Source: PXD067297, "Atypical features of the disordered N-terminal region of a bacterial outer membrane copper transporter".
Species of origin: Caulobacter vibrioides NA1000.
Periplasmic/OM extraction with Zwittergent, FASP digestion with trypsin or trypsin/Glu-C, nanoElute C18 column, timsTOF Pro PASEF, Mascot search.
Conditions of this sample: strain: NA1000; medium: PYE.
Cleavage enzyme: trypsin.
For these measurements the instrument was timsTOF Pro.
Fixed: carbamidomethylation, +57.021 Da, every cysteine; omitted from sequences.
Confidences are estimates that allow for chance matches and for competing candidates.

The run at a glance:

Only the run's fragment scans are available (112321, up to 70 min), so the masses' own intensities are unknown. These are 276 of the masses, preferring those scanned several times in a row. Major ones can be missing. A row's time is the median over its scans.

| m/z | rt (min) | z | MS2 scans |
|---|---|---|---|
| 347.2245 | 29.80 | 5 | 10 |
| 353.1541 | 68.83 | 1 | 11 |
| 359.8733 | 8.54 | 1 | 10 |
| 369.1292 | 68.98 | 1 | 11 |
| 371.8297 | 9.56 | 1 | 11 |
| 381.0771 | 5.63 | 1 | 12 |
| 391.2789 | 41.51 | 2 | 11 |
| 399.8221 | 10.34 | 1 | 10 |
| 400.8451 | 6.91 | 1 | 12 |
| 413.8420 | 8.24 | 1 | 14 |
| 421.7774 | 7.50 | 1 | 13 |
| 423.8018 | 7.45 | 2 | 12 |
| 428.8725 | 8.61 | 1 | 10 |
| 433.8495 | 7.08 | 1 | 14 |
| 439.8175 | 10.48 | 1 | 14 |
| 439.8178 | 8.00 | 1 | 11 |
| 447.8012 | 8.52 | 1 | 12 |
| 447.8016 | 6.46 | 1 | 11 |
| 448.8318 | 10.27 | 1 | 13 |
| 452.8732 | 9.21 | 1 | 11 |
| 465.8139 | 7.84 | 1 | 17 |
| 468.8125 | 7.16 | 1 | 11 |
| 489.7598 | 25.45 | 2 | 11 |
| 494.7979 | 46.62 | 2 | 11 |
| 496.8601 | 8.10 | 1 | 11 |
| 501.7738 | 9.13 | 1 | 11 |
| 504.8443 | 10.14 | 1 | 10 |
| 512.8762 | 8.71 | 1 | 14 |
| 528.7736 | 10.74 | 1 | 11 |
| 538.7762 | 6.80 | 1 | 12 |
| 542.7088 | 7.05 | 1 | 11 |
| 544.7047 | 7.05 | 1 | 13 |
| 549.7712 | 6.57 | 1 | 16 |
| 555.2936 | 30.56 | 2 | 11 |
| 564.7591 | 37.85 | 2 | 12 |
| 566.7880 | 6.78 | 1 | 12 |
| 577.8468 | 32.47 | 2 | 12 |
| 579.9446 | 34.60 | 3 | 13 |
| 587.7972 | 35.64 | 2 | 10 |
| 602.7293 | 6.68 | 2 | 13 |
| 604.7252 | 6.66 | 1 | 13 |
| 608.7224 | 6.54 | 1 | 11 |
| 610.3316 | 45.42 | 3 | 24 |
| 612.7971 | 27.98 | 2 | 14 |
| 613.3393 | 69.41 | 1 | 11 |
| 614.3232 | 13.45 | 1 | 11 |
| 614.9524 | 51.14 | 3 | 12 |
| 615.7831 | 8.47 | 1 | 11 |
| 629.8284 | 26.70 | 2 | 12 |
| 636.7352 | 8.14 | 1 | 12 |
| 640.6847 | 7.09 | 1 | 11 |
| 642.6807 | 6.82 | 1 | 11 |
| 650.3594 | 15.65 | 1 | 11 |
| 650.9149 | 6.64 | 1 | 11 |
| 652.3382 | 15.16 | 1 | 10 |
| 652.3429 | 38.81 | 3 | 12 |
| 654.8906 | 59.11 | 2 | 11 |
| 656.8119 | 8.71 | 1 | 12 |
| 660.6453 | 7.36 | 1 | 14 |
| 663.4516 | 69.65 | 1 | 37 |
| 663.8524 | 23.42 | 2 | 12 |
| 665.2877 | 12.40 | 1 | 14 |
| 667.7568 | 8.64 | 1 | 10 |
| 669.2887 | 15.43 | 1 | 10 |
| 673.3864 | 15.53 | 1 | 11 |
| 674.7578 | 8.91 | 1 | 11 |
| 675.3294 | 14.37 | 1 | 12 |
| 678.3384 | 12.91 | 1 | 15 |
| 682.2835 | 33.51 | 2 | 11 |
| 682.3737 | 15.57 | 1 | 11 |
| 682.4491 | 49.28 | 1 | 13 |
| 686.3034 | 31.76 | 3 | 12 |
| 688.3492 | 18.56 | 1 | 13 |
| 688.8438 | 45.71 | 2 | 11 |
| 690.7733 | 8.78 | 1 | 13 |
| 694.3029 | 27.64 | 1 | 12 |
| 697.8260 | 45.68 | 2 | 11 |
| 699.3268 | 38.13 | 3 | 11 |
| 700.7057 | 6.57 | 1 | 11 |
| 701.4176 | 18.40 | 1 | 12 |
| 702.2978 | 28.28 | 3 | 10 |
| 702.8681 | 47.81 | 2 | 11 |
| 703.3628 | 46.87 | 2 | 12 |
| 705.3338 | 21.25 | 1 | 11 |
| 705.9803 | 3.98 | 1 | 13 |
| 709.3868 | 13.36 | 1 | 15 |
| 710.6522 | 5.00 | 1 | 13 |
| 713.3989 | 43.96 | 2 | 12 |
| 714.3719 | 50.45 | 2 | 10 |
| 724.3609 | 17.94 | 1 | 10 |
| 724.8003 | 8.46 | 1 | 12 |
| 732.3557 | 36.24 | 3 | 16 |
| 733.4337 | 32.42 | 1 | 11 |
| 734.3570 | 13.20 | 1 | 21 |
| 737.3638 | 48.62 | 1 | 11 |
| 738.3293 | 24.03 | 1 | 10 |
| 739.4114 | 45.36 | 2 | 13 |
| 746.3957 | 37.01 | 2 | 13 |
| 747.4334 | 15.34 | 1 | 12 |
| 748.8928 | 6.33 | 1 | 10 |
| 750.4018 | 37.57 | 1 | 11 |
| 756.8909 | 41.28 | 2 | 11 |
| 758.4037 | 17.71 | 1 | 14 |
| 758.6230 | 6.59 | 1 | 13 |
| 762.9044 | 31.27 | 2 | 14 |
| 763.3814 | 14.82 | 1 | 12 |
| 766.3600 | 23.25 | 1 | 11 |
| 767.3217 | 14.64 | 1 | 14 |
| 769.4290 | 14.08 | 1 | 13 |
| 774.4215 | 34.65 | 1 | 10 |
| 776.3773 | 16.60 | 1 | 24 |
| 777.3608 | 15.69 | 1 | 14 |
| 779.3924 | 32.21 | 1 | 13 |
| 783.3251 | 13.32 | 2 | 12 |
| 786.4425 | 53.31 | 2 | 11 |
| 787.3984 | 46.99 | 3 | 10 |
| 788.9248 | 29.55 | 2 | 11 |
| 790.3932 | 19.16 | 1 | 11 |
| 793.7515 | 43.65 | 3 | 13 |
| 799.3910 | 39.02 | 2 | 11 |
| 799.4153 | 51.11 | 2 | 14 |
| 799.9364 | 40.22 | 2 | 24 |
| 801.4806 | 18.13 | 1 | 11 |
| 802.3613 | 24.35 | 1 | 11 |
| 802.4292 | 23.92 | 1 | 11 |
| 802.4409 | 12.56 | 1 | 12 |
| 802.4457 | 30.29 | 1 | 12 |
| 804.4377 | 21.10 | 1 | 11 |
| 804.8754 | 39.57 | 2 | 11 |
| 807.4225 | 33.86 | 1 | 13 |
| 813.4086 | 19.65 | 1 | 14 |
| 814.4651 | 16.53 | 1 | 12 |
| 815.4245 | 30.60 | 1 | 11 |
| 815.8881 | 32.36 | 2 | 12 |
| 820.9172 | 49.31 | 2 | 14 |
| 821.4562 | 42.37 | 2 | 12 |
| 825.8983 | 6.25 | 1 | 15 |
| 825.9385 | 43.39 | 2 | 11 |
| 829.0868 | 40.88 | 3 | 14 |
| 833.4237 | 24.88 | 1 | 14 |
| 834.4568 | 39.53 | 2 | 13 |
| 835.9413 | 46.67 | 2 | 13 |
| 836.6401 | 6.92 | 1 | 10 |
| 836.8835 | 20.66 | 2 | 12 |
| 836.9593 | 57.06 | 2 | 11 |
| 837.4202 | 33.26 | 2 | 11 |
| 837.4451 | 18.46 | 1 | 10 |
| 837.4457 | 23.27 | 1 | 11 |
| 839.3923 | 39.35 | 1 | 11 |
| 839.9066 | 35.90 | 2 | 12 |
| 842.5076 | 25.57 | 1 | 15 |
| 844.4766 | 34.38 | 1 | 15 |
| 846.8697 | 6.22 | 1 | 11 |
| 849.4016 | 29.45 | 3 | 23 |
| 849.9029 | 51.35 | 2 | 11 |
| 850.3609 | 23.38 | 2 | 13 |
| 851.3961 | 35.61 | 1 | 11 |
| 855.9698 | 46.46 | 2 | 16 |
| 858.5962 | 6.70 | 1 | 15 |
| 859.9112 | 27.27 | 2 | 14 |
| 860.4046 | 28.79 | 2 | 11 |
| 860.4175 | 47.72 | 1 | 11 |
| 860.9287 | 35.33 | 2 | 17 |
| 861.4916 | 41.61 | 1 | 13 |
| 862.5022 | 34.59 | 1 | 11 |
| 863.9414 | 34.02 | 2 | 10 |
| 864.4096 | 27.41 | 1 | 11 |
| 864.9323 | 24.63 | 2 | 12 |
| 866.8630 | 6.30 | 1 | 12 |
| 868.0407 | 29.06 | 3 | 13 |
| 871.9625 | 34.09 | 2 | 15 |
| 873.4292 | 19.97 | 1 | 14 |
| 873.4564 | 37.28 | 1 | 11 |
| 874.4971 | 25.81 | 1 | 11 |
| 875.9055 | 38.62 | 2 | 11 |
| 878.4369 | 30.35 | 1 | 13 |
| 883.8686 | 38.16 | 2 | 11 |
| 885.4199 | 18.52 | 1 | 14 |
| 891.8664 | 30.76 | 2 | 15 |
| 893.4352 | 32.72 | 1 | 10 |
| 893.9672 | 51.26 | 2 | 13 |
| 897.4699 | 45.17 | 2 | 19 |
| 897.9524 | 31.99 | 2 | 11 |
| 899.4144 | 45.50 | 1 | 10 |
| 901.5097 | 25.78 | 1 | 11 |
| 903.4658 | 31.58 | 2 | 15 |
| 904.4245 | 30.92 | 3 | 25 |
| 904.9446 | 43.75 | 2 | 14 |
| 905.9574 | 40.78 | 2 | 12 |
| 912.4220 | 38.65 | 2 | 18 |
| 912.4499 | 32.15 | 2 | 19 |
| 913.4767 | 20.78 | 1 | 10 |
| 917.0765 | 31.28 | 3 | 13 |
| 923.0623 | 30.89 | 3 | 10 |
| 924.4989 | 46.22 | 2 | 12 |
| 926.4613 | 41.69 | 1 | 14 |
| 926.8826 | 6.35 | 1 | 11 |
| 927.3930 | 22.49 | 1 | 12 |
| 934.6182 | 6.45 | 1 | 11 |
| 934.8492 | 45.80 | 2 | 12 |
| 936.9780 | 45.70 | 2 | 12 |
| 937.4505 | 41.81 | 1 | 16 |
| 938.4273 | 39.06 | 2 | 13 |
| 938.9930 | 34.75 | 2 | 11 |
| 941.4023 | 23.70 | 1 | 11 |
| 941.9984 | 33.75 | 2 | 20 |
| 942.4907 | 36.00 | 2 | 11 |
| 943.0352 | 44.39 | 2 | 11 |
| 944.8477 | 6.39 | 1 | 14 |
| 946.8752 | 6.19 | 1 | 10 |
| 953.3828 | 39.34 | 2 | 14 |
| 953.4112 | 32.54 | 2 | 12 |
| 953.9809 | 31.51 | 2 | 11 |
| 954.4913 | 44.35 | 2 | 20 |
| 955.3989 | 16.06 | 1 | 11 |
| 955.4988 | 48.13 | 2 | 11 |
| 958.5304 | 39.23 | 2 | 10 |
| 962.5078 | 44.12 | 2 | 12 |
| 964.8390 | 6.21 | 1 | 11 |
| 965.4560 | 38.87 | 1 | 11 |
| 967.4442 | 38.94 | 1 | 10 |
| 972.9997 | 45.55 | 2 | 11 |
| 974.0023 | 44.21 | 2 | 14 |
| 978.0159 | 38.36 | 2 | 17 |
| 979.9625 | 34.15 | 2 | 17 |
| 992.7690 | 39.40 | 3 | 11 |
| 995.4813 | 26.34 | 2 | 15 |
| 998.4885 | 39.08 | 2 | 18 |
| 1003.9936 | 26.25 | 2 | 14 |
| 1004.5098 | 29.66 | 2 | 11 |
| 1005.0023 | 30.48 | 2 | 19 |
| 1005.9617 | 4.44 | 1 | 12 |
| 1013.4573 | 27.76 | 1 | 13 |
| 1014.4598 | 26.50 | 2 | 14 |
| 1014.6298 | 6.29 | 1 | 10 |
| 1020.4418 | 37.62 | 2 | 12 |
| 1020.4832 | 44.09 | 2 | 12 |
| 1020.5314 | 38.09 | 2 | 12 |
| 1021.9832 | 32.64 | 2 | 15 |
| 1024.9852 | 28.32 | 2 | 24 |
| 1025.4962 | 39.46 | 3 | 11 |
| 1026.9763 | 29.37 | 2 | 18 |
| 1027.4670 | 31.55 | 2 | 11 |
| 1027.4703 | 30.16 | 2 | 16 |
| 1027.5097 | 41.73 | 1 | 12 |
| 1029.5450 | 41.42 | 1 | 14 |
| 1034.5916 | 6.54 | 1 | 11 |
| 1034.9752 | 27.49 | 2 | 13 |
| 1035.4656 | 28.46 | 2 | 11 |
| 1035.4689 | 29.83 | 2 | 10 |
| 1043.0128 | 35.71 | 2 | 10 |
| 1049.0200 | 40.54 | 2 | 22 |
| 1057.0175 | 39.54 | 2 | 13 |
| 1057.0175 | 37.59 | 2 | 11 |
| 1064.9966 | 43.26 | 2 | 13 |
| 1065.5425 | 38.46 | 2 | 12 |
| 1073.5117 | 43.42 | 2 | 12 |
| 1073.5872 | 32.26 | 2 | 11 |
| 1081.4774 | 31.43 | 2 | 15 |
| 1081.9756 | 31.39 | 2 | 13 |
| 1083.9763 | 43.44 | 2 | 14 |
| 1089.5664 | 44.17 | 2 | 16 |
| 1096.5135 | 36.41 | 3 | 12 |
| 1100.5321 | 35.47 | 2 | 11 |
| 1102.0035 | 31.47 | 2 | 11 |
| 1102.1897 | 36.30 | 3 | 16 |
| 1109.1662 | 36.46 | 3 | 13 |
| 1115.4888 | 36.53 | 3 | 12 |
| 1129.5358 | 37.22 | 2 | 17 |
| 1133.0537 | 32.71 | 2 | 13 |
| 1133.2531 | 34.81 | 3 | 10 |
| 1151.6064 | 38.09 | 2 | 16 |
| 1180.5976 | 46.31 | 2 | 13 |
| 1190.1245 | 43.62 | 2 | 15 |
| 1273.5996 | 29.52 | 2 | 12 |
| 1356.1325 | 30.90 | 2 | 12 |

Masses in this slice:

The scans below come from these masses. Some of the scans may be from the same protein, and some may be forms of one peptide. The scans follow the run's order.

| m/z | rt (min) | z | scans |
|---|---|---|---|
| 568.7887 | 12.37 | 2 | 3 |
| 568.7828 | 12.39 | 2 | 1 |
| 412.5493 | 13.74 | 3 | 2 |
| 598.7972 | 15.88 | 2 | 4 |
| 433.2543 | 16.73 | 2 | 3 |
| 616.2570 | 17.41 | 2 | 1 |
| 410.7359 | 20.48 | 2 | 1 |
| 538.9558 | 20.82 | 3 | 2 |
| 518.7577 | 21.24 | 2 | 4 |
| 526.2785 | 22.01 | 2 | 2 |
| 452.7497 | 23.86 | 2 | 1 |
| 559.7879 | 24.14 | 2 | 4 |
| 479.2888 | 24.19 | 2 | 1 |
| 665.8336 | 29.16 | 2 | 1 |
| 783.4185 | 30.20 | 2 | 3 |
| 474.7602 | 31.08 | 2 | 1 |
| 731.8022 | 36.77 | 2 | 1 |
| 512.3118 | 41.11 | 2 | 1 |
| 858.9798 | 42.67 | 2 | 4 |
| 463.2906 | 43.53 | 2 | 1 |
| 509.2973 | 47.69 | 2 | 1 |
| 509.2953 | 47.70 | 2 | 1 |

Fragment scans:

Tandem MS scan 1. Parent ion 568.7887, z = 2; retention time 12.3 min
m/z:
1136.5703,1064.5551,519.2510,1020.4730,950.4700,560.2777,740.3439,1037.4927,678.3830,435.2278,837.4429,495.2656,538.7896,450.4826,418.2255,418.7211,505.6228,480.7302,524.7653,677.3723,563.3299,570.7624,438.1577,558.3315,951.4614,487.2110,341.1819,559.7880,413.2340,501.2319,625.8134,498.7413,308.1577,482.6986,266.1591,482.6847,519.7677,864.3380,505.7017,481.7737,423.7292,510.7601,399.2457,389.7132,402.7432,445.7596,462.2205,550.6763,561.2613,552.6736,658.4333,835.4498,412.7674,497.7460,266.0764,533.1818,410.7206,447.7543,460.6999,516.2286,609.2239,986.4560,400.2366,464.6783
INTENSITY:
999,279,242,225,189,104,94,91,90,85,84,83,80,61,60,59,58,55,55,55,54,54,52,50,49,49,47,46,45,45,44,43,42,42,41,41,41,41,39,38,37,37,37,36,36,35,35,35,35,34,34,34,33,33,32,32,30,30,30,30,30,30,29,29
Rank 1: VSDGTNKPYR (firm)
Assigned peaks:
  1136.5703 precursor
  519.2510 y9++
  1020.4730 y9-NH3
  950.4700 y8
  560.2777 precursor-NH3++
  1037.4927 y9
  435.2278 y3
  418.2255 y7++
  677.3723 y5
  563.3299 y4
  559.7880 precursor-H2O++
  389.7132 y6++
  835.4498 y7

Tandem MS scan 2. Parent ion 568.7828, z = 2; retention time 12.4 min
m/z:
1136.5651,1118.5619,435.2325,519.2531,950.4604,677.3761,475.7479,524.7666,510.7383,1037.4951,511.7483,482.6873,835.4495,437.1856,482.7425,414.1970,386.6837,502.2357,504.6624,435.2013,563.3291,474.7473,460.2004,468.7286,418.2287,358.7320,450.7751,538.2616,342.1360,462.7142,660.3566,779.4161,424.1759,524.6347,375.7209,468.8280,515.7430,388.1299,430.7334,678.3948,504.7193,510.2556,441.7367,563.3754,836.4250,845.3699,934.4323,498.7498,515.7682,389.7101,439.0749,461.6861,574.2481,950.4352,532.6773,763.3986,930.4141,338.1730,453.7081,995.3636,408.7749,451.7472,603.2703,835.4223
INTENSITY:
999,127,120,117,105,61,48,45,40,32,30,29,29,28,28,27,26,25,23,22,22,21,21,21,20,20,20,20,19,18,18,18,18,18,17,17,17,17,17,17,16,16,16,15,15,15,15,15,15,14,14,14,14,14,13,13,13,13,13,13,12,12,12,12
The same precursor as scan 1 and at about the same time. Recurring here: scan 1's y4, y5, y6++, y7, y7++, y8, y9 and y9++.
Rank 1: VSDGTNKPYR (firm)
Assigned peaks:
  1136.5651 precursor
  435.2325 y3
  519.2531 y9++
  950.4604 y8
  677.3761 y5
  510.7383 y9-NH3++
  1037.4951 y9
  835.4495 y7
  563.3291 y4
  460.2004 b5
  418.2287 y7++
  660.3566 y5-NH3
  510.2556 y9-H2O++
  389.7101 y6++
  574.2481 b6

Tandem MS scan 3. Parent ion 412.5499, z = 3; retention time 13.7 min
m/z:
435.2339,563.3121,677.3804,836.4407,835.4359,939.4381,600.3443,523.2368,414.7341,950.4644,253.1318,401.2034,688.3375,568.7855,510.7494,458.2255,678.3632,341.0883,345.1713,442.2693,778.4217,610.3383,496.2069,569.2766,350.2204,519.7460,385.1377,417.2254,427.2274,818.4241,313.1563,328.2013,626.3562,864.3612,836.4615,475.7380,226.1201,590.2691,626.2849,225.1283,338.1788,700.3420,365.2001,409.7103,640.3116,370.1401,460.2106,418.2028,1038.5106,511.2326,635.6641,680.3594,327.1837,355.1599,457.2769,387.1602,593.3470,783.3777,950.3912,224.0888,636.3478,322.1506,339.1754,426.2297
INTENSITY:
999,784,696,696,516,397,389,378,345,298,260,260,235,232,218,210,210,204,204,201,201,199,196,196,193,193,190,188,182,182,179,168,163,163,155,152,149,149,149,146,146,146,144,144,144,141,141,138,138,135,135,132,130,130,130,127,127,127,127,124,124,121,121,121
Compared with scan 1, the neutral mass is about 99.07 Da heavier. Shared peaks include scan 1's y3, y5, y7 and y8. Shifted by that mass, divided by the ion's charge: scan 1's y9++ to 568.7855 (y10++ here).
Rank 1: VVSDGTNKPYR (firm)
Assigned peaks:
  435.2339 y3
  677.3804 y5
  835.4359 y7
  950.4644 y8
  401.2034 b4
  568.7855 y10++
  510.7494 y9-NH3++
  458.2255 b5
  778.4217 y6
  417.2254 y3-H2O
  818.4241 y7-NH3
  475.7380 y8++
  338.1788 y2
  409.7103 y7-NH3++
  418.2028 y3-NH3

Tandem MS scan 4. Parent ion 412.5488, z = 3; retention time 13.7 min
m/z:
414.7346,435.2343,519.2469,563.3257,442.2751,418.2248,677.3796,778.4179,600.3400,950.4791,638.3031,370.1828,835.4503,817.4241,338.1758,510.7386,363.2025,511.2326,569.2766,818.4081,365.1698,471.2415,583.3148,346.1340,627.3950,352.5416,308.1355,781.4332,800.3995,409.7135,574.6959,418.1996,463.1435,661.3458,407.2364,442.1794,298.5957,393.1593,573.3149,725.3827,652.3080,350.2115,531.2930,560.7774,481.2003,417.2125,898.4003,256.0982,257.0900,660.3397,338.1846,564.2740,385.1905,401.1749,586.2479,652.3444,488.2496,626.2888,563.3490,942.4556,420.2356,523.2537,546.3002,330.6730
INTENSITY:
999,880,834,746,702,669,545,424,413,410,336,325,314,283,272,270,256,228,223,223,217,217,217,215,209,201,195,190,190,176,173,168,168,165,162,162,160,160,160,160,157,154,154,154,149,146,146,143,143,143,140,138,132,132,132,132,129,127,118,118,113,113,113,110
Same precursor as scan 3 and at about the same time. Recurring here: that scan's y2, y3, y5, y6, y7 and y8.
Rank 1: VVSDGTNKPYR (firm)
Assigned peaks:
  435.2343 y3
  519.2469 y9++
  563.3257 y4
  418.2248 y7++
  677.3796 y5
  778.4179 y6
  950.4791 y8
  835.4503 y7
  817.4241 y7-H2O
  510.7386 y9-NH3++
  818.4081 y7-NH3
  409.7135 y7-NH3++
  660.3397 y5-NH3
  338.1846 y2
  546.3002 y4-NH3
  330.6730 y5-NH3++

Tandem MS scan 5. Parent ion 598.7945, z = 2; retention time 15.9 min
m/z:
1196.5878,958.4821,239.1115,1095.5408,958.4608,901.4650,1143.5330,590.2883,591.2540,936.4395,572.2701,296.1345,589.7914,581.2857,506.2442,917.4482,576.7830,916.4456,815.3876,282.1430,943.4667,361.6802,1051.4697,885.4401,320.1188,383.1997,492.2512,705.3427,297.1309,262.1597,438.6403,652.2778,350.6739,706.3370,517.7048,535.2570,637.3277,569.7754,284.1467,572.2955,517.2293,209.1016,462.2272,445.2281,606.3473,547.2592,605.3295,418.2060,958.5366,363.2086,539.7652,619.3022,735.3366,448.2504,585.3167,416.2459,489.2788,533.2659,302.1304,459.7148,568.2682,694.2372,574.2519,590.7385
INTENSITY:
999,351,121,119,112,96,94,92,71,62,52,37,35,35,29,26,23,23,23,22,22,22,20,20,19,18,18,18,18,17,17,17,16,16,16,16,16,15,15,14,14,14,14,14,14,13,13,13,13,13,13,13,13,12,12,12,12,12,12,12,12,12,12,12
Rank 1: THGPVLSEDNK (firm)
Assigned peaks:
  1196.5878 precursor
  958.4821 y9
  239.1115 b2
  1095.5408 y10
  901.4650 y8
  590.2883 precursor-NH3++
  936.4395 b9
  296.1345 b3
  589.7914 precursor-H2O++
  492.2512 b5
  705.3427 y6
  517.2293 b10-NH3++
  605.3295 b6
  539.7652 y10-NH3++
  459.7148 b9-H2O++
  574.2519 y5-H2O

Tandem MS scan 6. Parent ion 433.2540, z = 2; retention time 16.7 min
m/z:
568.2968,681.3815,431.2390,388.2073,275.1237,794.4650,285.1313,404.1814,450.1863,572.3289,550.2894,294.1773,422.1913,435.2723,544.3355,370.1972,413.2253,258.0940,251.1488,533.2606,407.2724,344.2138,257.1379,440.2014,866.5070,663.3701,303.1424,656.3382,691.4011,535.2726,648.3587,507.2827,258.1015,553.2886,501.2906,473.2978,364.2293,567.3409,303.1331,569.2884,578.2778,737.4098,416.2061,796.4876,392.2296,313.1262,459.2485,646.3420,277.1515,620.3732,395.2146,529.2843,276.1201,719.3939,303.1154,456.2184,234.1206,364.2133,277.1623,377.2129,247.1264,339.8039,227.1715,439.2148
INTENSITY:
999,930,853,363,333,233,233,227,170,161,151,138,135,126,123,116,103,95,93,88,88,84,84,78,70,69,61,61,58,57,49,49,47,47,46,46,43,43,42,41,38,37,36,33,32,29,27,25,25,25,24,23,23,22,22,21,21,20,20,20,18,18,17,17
Rank 1: ALIHHFK (firm)
Assigned peaks:
  568.2968 y4
  681.3815 y5
  431.2390 y3
  388.2073 int(IHH)
  275.1237 int(HH)
  794.4650 y6
  285.1313 int(HF)
  572.3289 b5
  550.2894 y4-H2O
  294.1773 y2
  422.1913 int(HHF)
  435.2723 b4
  544.3355 a5
  413.2253 y3-H2O
  251.1488 int(IH)
  407.2724 a4
  257.1379 int(HF-CO)
  691.4011 a6
  535.2726 int(IHHF)
  501.2906 int(LIHH)
  277.1515 y2-NH3
  719.3939 b6

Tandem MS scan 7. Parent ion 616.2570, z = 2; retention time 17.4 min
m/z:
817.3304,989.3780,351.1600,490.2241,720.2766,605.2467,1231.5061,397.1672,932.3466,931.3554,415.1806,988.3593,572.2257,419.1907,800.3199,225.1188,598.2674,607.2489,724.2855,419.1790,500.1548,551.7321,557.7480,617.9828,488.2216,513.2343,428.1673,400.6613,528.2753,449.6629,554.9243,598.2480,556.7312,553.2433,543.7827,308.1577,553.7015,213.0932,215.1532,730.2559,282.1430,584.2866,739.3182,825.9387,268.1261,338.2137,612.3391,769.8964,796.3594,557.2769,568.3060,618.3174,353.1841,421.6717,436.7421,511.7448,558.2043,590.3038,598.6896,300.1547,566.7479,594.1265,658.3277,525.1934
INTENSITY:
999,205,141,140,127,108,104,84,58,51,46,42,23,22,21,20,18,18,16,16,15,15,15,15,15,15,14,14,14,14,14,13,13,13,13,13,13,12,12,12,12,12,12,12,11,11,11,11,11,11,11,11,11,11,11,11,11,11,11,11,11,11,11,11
Rank 1: ELGDPDDARDE (firm)
Assigned peaks:
  817.3304 y7
  989.3780 y9
  490.2241 y4
  720.2766 y6
  605.2467 y5
  1231.5061 precursor
  397.1672 b4-H2O
  415.1806 b4
  419.1907 y3
  607.2489 precursor-H2O++
  551.7321 y10++
  282.1430 b3-H2O
  300.1547 b3

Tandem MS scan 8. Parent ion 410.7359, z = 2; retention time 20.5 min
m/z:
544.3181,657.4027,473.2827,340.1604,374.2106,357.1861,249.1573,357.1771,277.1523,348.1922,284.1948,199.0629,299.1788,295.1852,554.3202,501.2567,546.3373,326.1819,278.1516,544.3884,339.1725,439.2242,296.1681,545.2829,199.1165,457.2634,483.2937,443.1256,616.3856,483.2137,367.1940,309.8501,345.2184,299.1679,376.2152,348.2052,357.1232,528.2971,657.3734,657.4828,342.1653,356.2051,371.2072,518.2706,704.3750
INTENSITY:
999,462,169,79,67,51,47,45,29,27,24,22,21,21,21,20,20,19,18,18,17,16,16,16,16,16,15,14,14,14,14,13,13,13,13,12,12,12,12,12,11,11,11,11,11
Rank 1: YLAVQAR (good)
Assigned peaks:
  544.3181 y5
  657.4027 y6
  473.2827 y4
  374.2106 y3
  357.1861 y3-NH3
  249.1573 a2
  277.1523 b2
  348.1922 b3
  284.1948 int(LAV)
  299.1679 int(AVQ)
  356.2051 y3-H2O

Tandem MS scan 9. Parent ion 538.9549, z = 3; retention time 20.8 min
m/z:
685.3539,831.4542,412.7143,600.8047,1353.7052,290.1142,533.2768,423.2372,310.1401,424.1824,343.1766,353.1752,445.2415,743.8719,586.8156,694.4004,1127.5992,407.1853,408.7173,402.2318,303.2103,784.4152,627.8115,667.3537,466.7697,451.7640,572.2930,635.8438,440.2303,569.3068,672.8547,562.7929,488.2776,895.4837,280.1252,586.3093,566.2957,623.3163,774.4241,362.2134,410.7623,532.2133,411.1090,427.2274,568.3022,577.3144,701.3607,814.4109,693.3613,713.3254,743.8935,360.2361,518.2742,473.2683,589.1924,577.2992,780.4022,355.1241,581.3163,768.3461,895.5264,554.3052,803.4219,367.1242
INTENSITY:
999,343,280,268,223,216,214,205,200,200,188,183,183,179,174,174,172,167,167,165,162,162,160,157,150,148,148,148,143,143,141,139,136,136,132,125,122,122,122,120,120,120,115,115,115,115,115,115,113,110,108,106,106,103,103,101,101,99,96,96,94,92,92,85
Rank 1: KTDVHIHVPDGATPK (firm)
Assigned peaks:
  685.3539 y7
  831.4542 b7
  1353.7052 b13-H2O
  533.2768 precursor-NH3+++
  343.1766 y7++
  586.8156 y11++ 13C
  694.4004 b6
  784.4152 y8
  667.3537 y7-H2O
  635.8438 y12++
  562.7929 b10-H2O++
  586.3093 y11++
  577.3144 y11-H2O++
  814.4109 b7-NH3
  693.3613 y13++
  743.8935 y14++
  473.2683 y5

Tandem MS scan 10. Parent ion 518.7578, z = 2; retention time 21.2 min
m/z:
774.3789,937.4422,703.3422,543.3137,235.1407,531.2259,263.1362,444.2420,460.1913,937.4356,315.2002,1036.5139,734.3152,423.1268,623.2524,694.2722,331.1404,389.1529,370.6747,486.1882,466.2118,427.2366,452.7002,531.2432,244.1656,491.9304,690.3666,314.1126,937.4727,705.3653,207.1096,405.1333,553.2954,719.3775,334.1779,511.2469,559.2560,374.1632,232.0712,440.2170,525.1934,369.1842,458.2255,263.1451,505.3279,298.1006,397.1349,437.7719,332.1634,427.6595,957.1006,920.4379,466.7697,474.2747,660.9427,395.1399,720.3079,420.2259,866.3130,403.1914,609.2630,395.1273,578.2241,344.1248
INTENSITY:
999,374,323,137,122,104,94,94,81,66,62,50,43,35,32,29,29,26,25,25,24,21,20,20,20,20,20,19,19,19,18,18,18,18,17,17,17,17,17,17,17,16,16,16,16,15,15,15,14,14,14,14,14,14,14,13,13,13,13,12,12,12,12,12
Rank 1: VYACVEAPK (firm)
Assigned peaks:
  774.3789 y7
  937.4422 y8
  703.3422 y6
  543.3137 y5
  235.1407 a2
  263.1362 b2
  444.2420 y4
  315.2002 y3
  1036.5139 precursor
  331.1404 int(ACV)
  244.1656 y2
  334.1779 b3
  395.1399 int(YAC)

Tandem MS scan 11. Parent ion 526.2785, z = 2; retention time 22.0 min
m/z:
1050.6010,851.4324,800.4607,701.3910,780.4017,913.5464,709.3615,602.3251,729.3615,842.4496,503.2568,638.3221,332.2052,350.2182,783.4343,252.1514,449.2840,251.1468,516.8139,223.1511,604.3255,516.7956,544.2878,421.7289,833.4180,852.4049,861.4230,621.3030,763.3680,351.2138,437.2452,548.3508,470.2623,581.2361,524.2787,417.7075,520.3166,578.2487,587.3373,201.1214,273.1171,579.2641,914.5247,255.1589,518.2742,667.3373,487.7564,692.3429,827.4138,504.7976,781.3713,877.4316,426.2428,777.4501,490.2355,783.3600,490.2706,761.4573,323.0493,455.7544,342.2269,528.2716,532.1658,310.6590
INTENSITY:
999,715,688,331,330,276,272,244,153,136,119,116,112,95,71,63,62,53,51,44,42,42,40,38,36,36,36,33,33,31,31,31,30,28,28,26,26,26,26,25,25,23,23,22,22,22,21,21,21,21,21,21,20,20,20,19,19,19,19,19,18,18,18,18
Rank 1: SIAAANSYVR (firm)
Assigned peaks:
  851.4324 y8
  780.4017 y7
  709.3615 y6
  638.3221 y5
  833.4180 y8-H2O
  621.3030 y5-NH3
  763.3680 y7-NH3
  437.2452 y3
  524.2787 y4
  417.7075 y8-NH3++
  201.1214 b2
  273.1171 int(ANS)
  692.3429 y6-NH3
  877.4316 b9
  528.2716 b6
  310.6590 y5-H2O++

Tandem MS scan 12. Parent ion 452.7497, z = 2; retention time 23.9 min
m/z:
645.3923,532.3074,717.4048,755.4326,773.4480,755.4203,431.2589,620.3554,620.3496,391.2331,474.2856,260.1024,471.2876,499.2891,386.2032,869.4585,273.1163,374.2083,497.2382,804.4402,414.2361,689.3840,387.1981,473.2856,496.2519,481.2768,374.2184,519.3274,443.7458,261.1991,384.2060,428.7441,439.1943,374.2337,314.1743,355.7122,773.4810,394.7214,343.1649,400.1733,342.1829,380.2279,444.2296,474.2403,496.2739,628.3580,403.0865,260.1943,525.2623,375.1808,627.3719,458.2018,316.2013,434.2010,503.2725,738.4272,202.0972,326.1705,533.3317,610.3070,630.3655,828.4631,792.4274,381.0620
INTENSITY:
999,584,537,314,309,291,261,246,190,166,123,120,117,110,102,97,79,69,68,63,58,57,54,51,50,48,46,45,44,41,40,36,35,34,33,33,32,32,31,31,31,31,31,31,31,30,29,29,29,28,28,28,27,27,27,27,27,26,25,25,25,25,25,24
Rank 1: MQITGNLK (firm)
Assigned peaks:
  645.3923 y6
  532.3074 y5
  755.4326 y7-H2O
  773.4480 y7
  431.2589 y4
  260.1024 b2
  386.2032 int(ITGN)
  273.1163 int(TGN)
  414.2361 y4-NH3
  443.7458 precursor-H2O++
  374.2337 y3
  444.2296 precursor-NH3++
  474.2403 b4
  628.3580 y6-NH3
  260.1943 y2
  627.3719 y6-H2O

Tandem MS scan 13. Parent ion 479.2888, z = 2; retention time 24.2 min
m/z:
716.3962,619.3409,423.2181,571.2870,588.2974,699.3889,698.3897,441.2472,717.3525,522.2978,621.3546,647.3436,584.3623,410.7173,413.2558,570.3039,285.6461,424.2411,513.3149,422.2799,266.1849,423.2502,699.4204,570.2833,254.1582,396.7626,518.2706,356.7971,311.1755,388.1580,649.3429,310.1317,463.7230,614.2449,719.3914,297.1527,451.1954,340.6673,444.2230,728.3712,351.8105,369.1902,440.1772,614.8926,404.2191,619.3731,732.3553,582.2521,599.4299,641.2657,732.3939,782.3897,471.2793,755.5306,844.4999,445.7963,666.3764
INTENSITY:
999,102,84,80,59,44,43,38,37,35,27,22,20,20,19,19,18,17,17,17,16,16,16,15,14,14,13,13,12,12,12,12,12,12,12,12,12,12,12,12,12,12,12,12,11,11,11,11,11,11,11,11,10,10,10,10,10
Rank 1: IKPPVFEK (good)
Assigned peaks:
  716.3962 y6
  619.3409 y5
  423.2181 y3
  698.3897 y6-H2O
  441.2472 int(PPVF)
  522.2978 y4
  844.4999 y7

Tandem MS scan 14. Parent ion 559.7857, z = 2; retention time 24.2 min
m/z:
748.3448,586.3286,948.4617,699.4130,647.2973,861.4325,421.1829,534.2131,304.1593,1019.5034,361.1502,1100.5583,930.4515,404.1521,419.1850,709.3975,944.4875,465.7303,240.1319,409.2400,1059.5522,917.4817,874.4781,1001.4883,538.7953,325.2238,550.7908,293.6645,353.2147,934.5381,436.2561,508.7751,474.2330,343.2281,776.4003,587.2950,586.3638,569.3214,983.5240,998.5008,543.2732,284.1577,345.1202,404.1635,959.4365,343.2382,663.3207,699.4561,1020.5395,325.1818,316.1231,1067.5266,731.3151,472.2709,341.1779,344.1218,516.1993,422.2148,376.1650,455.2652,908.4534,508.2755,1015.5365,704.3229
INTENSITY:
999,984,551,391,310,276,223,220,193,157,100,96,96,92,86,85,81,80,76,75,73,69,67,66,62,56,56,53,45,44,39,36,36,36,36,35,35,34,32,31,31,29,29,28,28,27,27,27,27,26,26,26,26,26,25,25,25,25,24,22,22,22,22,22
Rank 1: VASITIDDER (firm)
Assigned peaks:
  748.3448 y6
  948.4617 y8
  647.2973 y5
  861.4325 y7
  534.2131 y4
  304.1593 y2
  1019.5034 y9
  930.4515 y8-H2O
  419.1850 y3
  465.7303 y8-H2O++
  240.1319 b3-H2O
  1001.4883 y9-H2O
  550.7908 precursor-H2O++
  353.2147 b4-H2O
  731.3151 y6-NH3
  472.2709 b5
  516.1993 y4-H2O
  422.2148 y7-H2O++

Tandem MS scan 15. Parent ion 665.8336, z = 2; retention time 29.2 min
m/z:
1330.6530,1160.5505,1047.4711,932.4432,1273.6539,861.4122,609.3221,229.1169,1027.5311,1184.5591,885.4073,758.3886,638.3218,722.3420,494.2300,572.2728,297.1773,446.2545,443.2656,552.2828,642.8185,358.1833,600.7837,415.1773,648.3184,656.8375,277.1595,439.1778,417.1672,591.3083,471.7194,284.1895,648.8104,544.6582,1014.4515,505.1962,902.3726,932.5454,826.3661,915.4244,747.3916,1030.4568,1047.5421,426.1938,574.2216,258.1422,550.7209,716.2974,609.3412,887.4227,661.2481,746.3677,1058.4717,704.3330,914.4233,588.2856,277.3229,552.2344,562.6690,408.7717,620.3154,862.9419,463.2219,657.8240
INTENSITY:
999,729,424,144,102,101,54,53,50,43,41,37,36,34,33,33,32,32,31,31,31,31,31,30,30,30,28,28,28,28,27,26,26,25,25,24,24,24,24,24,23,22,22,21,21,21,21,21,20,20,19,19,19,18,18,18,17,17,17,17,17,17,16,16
Rank 1: GILDADHYGLEK (firm)
Assigned peaks:
  1330.6530 precursor
  1160.5505 y10
  1047.4711 y9
  932.4432 y8
  1273.6539 y11
  861.4122 y7
  609.3221 y5
  229.1169 int(LD)
  1184.5591 b11
  885.4073 b8
  722.3420 b7
  572.2728 y10-NH3++
  446.2545 y4
  656.8375 precursor-H2O++
  591.3083 y5-H2O
  471.7194 b9++
  915.4244 y8-NH3
  1030.4568 y9-NH3
  258.1422 y2-H2O
  704.3330 b7-H2O
  914.4233 y8-H2O

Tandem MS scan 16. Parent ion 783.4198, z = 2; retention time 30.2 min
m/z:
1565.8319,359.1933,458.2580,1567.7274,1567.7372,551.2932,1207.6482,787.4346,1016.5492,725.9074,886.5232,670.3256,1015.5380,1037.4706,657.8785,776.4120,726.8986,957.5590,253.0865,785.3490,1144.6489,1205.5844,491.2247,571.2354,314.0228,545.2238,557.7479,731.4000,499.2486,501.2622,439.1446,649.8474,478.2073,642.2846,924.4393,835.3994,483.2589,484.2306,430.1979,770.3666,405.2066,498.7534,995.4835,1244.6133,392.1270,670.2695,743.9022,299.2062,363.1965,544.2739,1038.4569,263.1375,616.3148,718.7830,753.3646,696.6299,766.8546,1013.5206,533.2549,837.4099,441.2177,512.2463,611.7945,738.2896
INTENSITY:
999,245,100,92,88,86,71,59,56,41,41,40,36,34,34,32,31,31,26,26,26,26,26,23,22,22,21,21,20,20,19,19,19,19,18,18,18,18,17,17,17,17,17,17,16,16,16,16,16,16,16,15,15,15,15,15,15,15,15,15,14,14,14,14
Rank 1: DHGLKPAEFIVPDK (good)
Assigned peaks:
  1565.8319 precursor
  359.1933 y3
  458.2580 y4
  551.2932 b5
  1207.6482 b11
  725.9074 y13++
  1015.5380 y9
  995.4835 b9
  299.2062 int(GLK)

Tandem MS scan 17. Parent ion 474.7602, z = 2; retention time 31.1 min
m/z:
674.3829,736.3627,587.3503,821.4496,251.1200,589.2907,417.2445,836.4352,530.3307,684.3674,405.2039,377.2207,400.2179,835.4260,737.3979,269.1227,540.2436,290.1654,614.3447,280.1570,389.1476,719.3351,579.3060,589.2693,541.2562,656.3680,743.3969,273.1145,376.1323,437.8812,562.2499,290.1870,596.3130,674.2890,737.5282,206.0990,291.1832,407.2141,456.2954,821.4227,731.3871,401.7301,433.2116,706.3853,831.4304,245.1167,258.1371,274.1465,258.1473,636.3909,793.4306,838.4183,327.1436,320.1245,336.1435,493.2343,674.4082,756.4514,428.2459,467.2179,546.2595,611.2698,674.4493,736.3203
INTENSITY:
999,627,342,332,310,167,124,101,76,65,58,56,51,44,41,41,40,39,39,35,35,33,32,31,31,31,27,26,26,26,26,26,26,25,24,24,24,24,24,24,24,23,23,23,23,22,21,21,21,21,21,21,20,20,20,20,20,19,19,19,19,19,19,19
Rank 1: IVFGEIDR (good)
Assigned peaks:
  736.3627 y6
  589.2907 y5
  417.2445 b4
  835.4260 y7
  719.3351 y6-NH3
  273.1145 y2-NH3
  433.2116 int(VFGE)

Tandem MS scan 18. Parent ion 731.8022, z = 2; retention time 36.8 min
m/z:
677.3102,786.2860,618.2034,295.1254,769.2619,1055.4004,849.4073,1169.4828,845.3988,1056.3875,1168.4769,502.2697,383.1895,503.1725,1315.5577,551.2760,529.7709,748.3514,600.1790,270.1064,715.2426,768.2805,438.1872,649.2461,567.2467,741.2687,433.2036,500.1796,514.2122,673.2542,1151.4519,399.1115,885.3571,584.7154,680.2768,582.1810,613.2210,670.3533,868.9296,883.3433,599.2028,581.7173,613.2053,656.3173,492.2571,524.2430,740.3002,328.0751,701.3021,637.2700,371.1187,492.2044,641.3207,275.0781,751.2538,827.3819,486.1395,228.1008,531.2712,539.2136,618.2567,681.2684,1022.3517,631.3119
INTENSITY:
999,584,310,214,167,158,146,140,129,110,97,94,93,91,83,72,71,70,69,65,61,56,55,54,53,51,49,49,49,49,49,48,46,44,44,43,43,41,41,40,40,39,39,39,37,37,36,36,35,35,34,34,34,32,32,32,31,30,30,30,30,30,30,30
Rank 1: NSADDDPAPGDIFE (firm)
Assigned peaks:
  677.3102 y6
  786.2860 b8
  618.2034 b6
  295.1254 y2
  769.2619 b8-NH3
  1055.4004 b11
  845.3988 y8
  1168.4769 b12
  383.1895 int(PGDI)
  503.1725 b5
  1315.5577 b13
  748.3514 y7
  600.1790 b6-H2O
  270.1064 int(PGD)
  715.2426 b7
  768.2805 b8-H2O
  1151.4519 b12-NH3
  883.3433 b9
  371.1187 b4-NH3
  827.3819 y8-H2O
  486.1395 b5-NH3

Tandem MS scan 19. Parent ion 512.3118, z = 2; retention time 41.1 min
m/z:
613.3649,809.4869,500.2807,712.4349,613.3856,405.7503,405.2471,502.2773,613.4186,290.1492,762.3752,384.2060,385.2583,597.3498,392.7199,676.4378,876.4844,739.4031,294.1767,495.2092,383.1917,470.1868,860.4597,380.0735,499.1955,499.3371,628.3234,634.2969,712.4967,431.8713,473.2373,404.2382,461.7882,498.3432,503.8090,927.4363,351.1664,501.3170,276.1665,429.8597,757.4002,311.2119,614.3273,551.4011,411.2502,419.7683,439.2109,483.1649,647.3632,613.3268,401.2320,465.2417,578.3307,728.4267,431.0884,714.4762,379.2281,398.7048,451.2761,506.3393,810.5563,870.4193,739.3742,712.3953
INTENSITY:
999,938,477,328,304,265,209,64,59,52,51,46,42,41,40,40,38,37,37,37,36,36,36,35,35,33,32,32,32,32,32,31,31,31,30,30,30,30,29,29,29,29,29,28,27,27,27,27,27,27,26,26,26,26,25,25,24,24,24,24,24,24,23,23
Rank 1: TLPVLPLRD (firm)
Assigned peaks:
  613.3649 y5
  809.4869 y7
  500.2807 y4
  712.4349 y6
  405.2471 y7++
  290.1492 y2
  294.1767 b3-H2O
  461.7882 y8++
  506.3393 b5-H2O

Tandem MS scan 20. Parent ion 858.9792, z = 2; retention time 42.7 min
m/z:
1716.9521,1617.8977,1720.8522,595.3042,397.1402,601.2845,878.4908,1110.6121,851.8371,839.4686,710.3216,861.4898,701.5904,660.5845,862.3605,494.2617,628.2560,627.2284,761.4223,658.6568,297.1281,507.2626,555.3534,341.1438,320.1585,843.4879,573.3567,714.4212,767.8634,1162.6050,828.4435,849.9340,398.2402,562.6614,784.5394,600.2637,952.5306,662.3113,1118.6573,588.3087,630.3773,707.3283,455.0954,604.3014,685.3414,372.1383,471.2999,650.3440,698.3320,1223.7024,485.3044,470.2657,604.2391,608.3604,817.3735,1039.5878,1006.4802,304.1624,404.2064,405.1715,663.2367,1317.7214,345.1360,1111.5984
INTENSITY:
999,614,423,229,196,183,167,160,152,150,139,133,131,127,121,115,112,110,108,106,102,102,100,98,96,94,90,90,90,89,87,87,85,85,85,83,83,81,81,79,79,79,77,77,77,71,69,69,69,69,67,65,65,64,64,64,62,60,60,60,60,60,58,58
Rank 1: VPPEALASIPQIAEPGK (good)
Assigned peaks:
  1716.9521 precursor
  1617.8977 y16
  878.4908 b9
  1110.6121 y11
  839.4686 y8
  494.2617 b5
  952.5306 y9
  1223.7024 y12
  1039.5878 y10

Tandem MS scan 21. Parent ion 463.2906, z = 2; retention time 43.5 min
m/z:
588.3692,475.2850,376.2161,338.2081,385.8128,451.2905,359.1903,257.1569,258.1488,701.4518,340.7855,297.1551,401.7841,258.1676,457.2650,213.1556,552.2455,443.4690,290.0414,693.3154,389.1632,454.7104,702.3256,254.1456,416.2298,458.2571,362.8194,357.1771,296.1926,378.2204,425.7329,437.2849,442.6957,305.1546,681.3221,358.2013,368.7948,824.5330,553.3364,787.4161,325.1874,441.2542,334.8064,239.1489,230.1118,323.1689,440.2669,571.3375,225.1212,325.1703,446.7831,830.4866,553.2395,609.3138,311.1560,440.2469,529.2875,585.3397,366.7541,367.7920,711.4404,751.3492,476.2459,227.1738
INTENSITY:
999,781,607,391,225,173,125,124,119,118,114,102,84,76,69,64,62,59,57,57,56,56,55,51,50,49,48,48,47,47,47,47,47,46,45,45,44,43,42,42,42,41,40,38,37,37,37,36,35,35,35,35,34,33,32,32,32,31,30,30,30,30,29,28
Rank 1: (pyro)-QILLVTQK (firm)
Assigned peaks:
  588.3692 y5
  475.2850 y4
  376.2161 y3
  338.2081 b3
  451.2905 b4
  359.1903 y3-NH3
  258.1488 y2-NH3
  701.4518 y6
  458.2571 y4-NH3
  358.2013 y3-H2O
  230.1118 int(TQ)
  571.3375 y5-NH3
  225.1212 b2
  227.1738 int(IL)

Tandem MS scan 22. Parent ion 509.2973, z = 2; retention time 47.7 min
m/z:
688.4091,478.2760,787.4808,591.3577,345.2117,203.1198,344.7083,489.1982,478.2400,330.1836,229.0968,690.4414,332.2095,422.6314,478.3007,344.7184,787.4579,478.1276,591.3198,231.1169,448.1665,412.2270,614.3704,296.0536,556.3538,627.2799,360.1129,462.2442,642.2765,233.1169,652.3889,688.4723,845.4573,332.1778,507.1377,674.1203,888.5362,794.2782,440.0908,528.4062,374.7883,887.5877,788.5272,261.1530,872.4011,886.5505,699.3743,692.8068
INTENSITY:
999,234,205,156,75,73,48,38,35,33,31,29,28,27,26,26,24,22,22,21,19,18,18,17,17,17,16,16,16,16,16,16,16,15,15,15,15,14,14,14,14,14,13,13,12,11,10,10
Rank 1: MVVPLFVGR (firm)
Assigned peaks:
  688.4091 y6
  478.2760 y4
  787.4808 y7
  591.3577 y5
  203.1198 a2
  344.7083 y6++
  330.1836 b3
  231.1169 b2
  886.5505 y8

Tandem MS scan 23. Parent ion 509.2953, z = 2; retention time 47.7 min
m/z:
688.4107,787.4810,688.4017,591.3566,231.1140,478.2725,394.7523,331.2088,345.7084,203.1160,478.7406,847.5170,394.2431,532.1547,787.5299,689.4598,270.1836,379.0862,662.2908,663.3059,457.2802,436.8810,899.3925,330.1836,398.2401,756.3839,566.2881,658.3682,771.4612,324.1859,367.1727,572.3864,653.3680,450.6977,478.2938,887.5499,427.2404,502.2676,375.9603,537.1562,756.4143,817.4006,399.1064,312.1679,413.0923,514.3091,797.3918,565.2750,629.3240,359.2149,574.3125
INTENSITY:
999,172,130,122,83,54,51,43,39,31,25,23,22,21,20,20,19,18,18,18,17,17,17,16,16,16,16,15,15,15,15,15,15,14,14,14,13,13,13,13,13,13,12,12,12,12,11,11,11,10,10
The same precursor as scan 22 and at about the same time. Recurring here: that scan's b2, b3, y4, y5, y6 and y7.
Rank 1: MVVPLFVGR (firm)
Assigned peaks:
  688.4107 y6
  787.4810 y7
  591.3566 y5
  231.1140 b2
  478.2725 y4
  331.2088 y3
  394.2431 y7++
  457.2802 int(VPLF)
  330.1836 b3
  427.2404 b4
  312.1679 b3-H2O

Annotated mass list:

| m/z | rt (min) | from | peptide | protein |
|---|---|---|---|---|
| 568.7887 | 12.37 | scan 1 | VSDGTNKPYR | nuoD |
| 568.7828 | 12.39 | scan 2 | VSDGTNKPYR | nuoD |
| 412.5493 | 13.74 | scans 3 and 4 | VVSDGTNKPYR | nuoD |
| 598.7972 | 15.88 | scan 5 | THGPVLSEDNK | nuoD |
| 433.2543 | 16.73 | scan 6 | ALIHHFK | nuoD |
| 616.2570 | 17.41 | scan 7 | ELGDPDDARDE | lon |
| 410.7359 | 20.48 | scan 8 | YLAVQAR | lon |
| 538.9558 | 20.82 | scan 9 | KTDVHIHVPDGATPK | lon |
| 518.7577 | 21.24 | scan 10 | VYACVEAPK | nuoD |
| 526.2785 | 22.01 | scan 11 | SIAAANSYVR | lon |
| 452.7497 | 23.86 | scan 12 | MQITGNLK | lon |
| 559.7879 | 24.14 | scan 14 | VASITIDDER | lon |
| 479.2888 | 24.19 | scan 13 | IKPPVFEK | lon |
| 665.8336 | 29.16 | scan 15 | GILDADHYGLEK | lon |
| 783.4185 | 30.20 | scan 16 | DHGLKPAEFIVPDK | lon |
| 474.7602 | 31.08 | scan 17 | IVFGEIDR | nuoD |
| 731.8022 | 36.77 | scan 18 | NSADDDPAPGDIFE | lon |
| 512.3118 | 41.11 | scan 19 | TLPVLPLRD | lon |
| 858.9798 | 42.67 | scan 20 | VPPEALASIPQIAEPGK | lon |
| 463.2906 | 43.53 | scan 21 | (pyro)-QILLVTQK | lon |
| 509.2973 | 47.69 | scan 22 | MVVPLFVGR | lon |
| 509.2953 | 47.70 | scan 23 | MVVPLFVGR | lon |

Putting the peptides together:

- Scans 1, 2, 3, 4, 5, 6, 10 and 17: 6 peptides of NADH-quinone oxidoreductase subunit D (nuoD, Q9A6X4). These scans cover residues 287-297, 312-318, 331-339, 346-356 and 391-398 of its 398 residues.
- Scans 7, 8, 9, 11, 12, 13, 14, 15, 16, 18, 19, 20, 21, 22 and 23: 14 peptides of Lon protease (lon, B8GX12). These scans cover residues 6-14, 21-29, 45-66, 144-160, 236-246, 314-325, 333-339, 509-522, 560-569, 619-626, 632-641 and 649-670 of its 799 residues.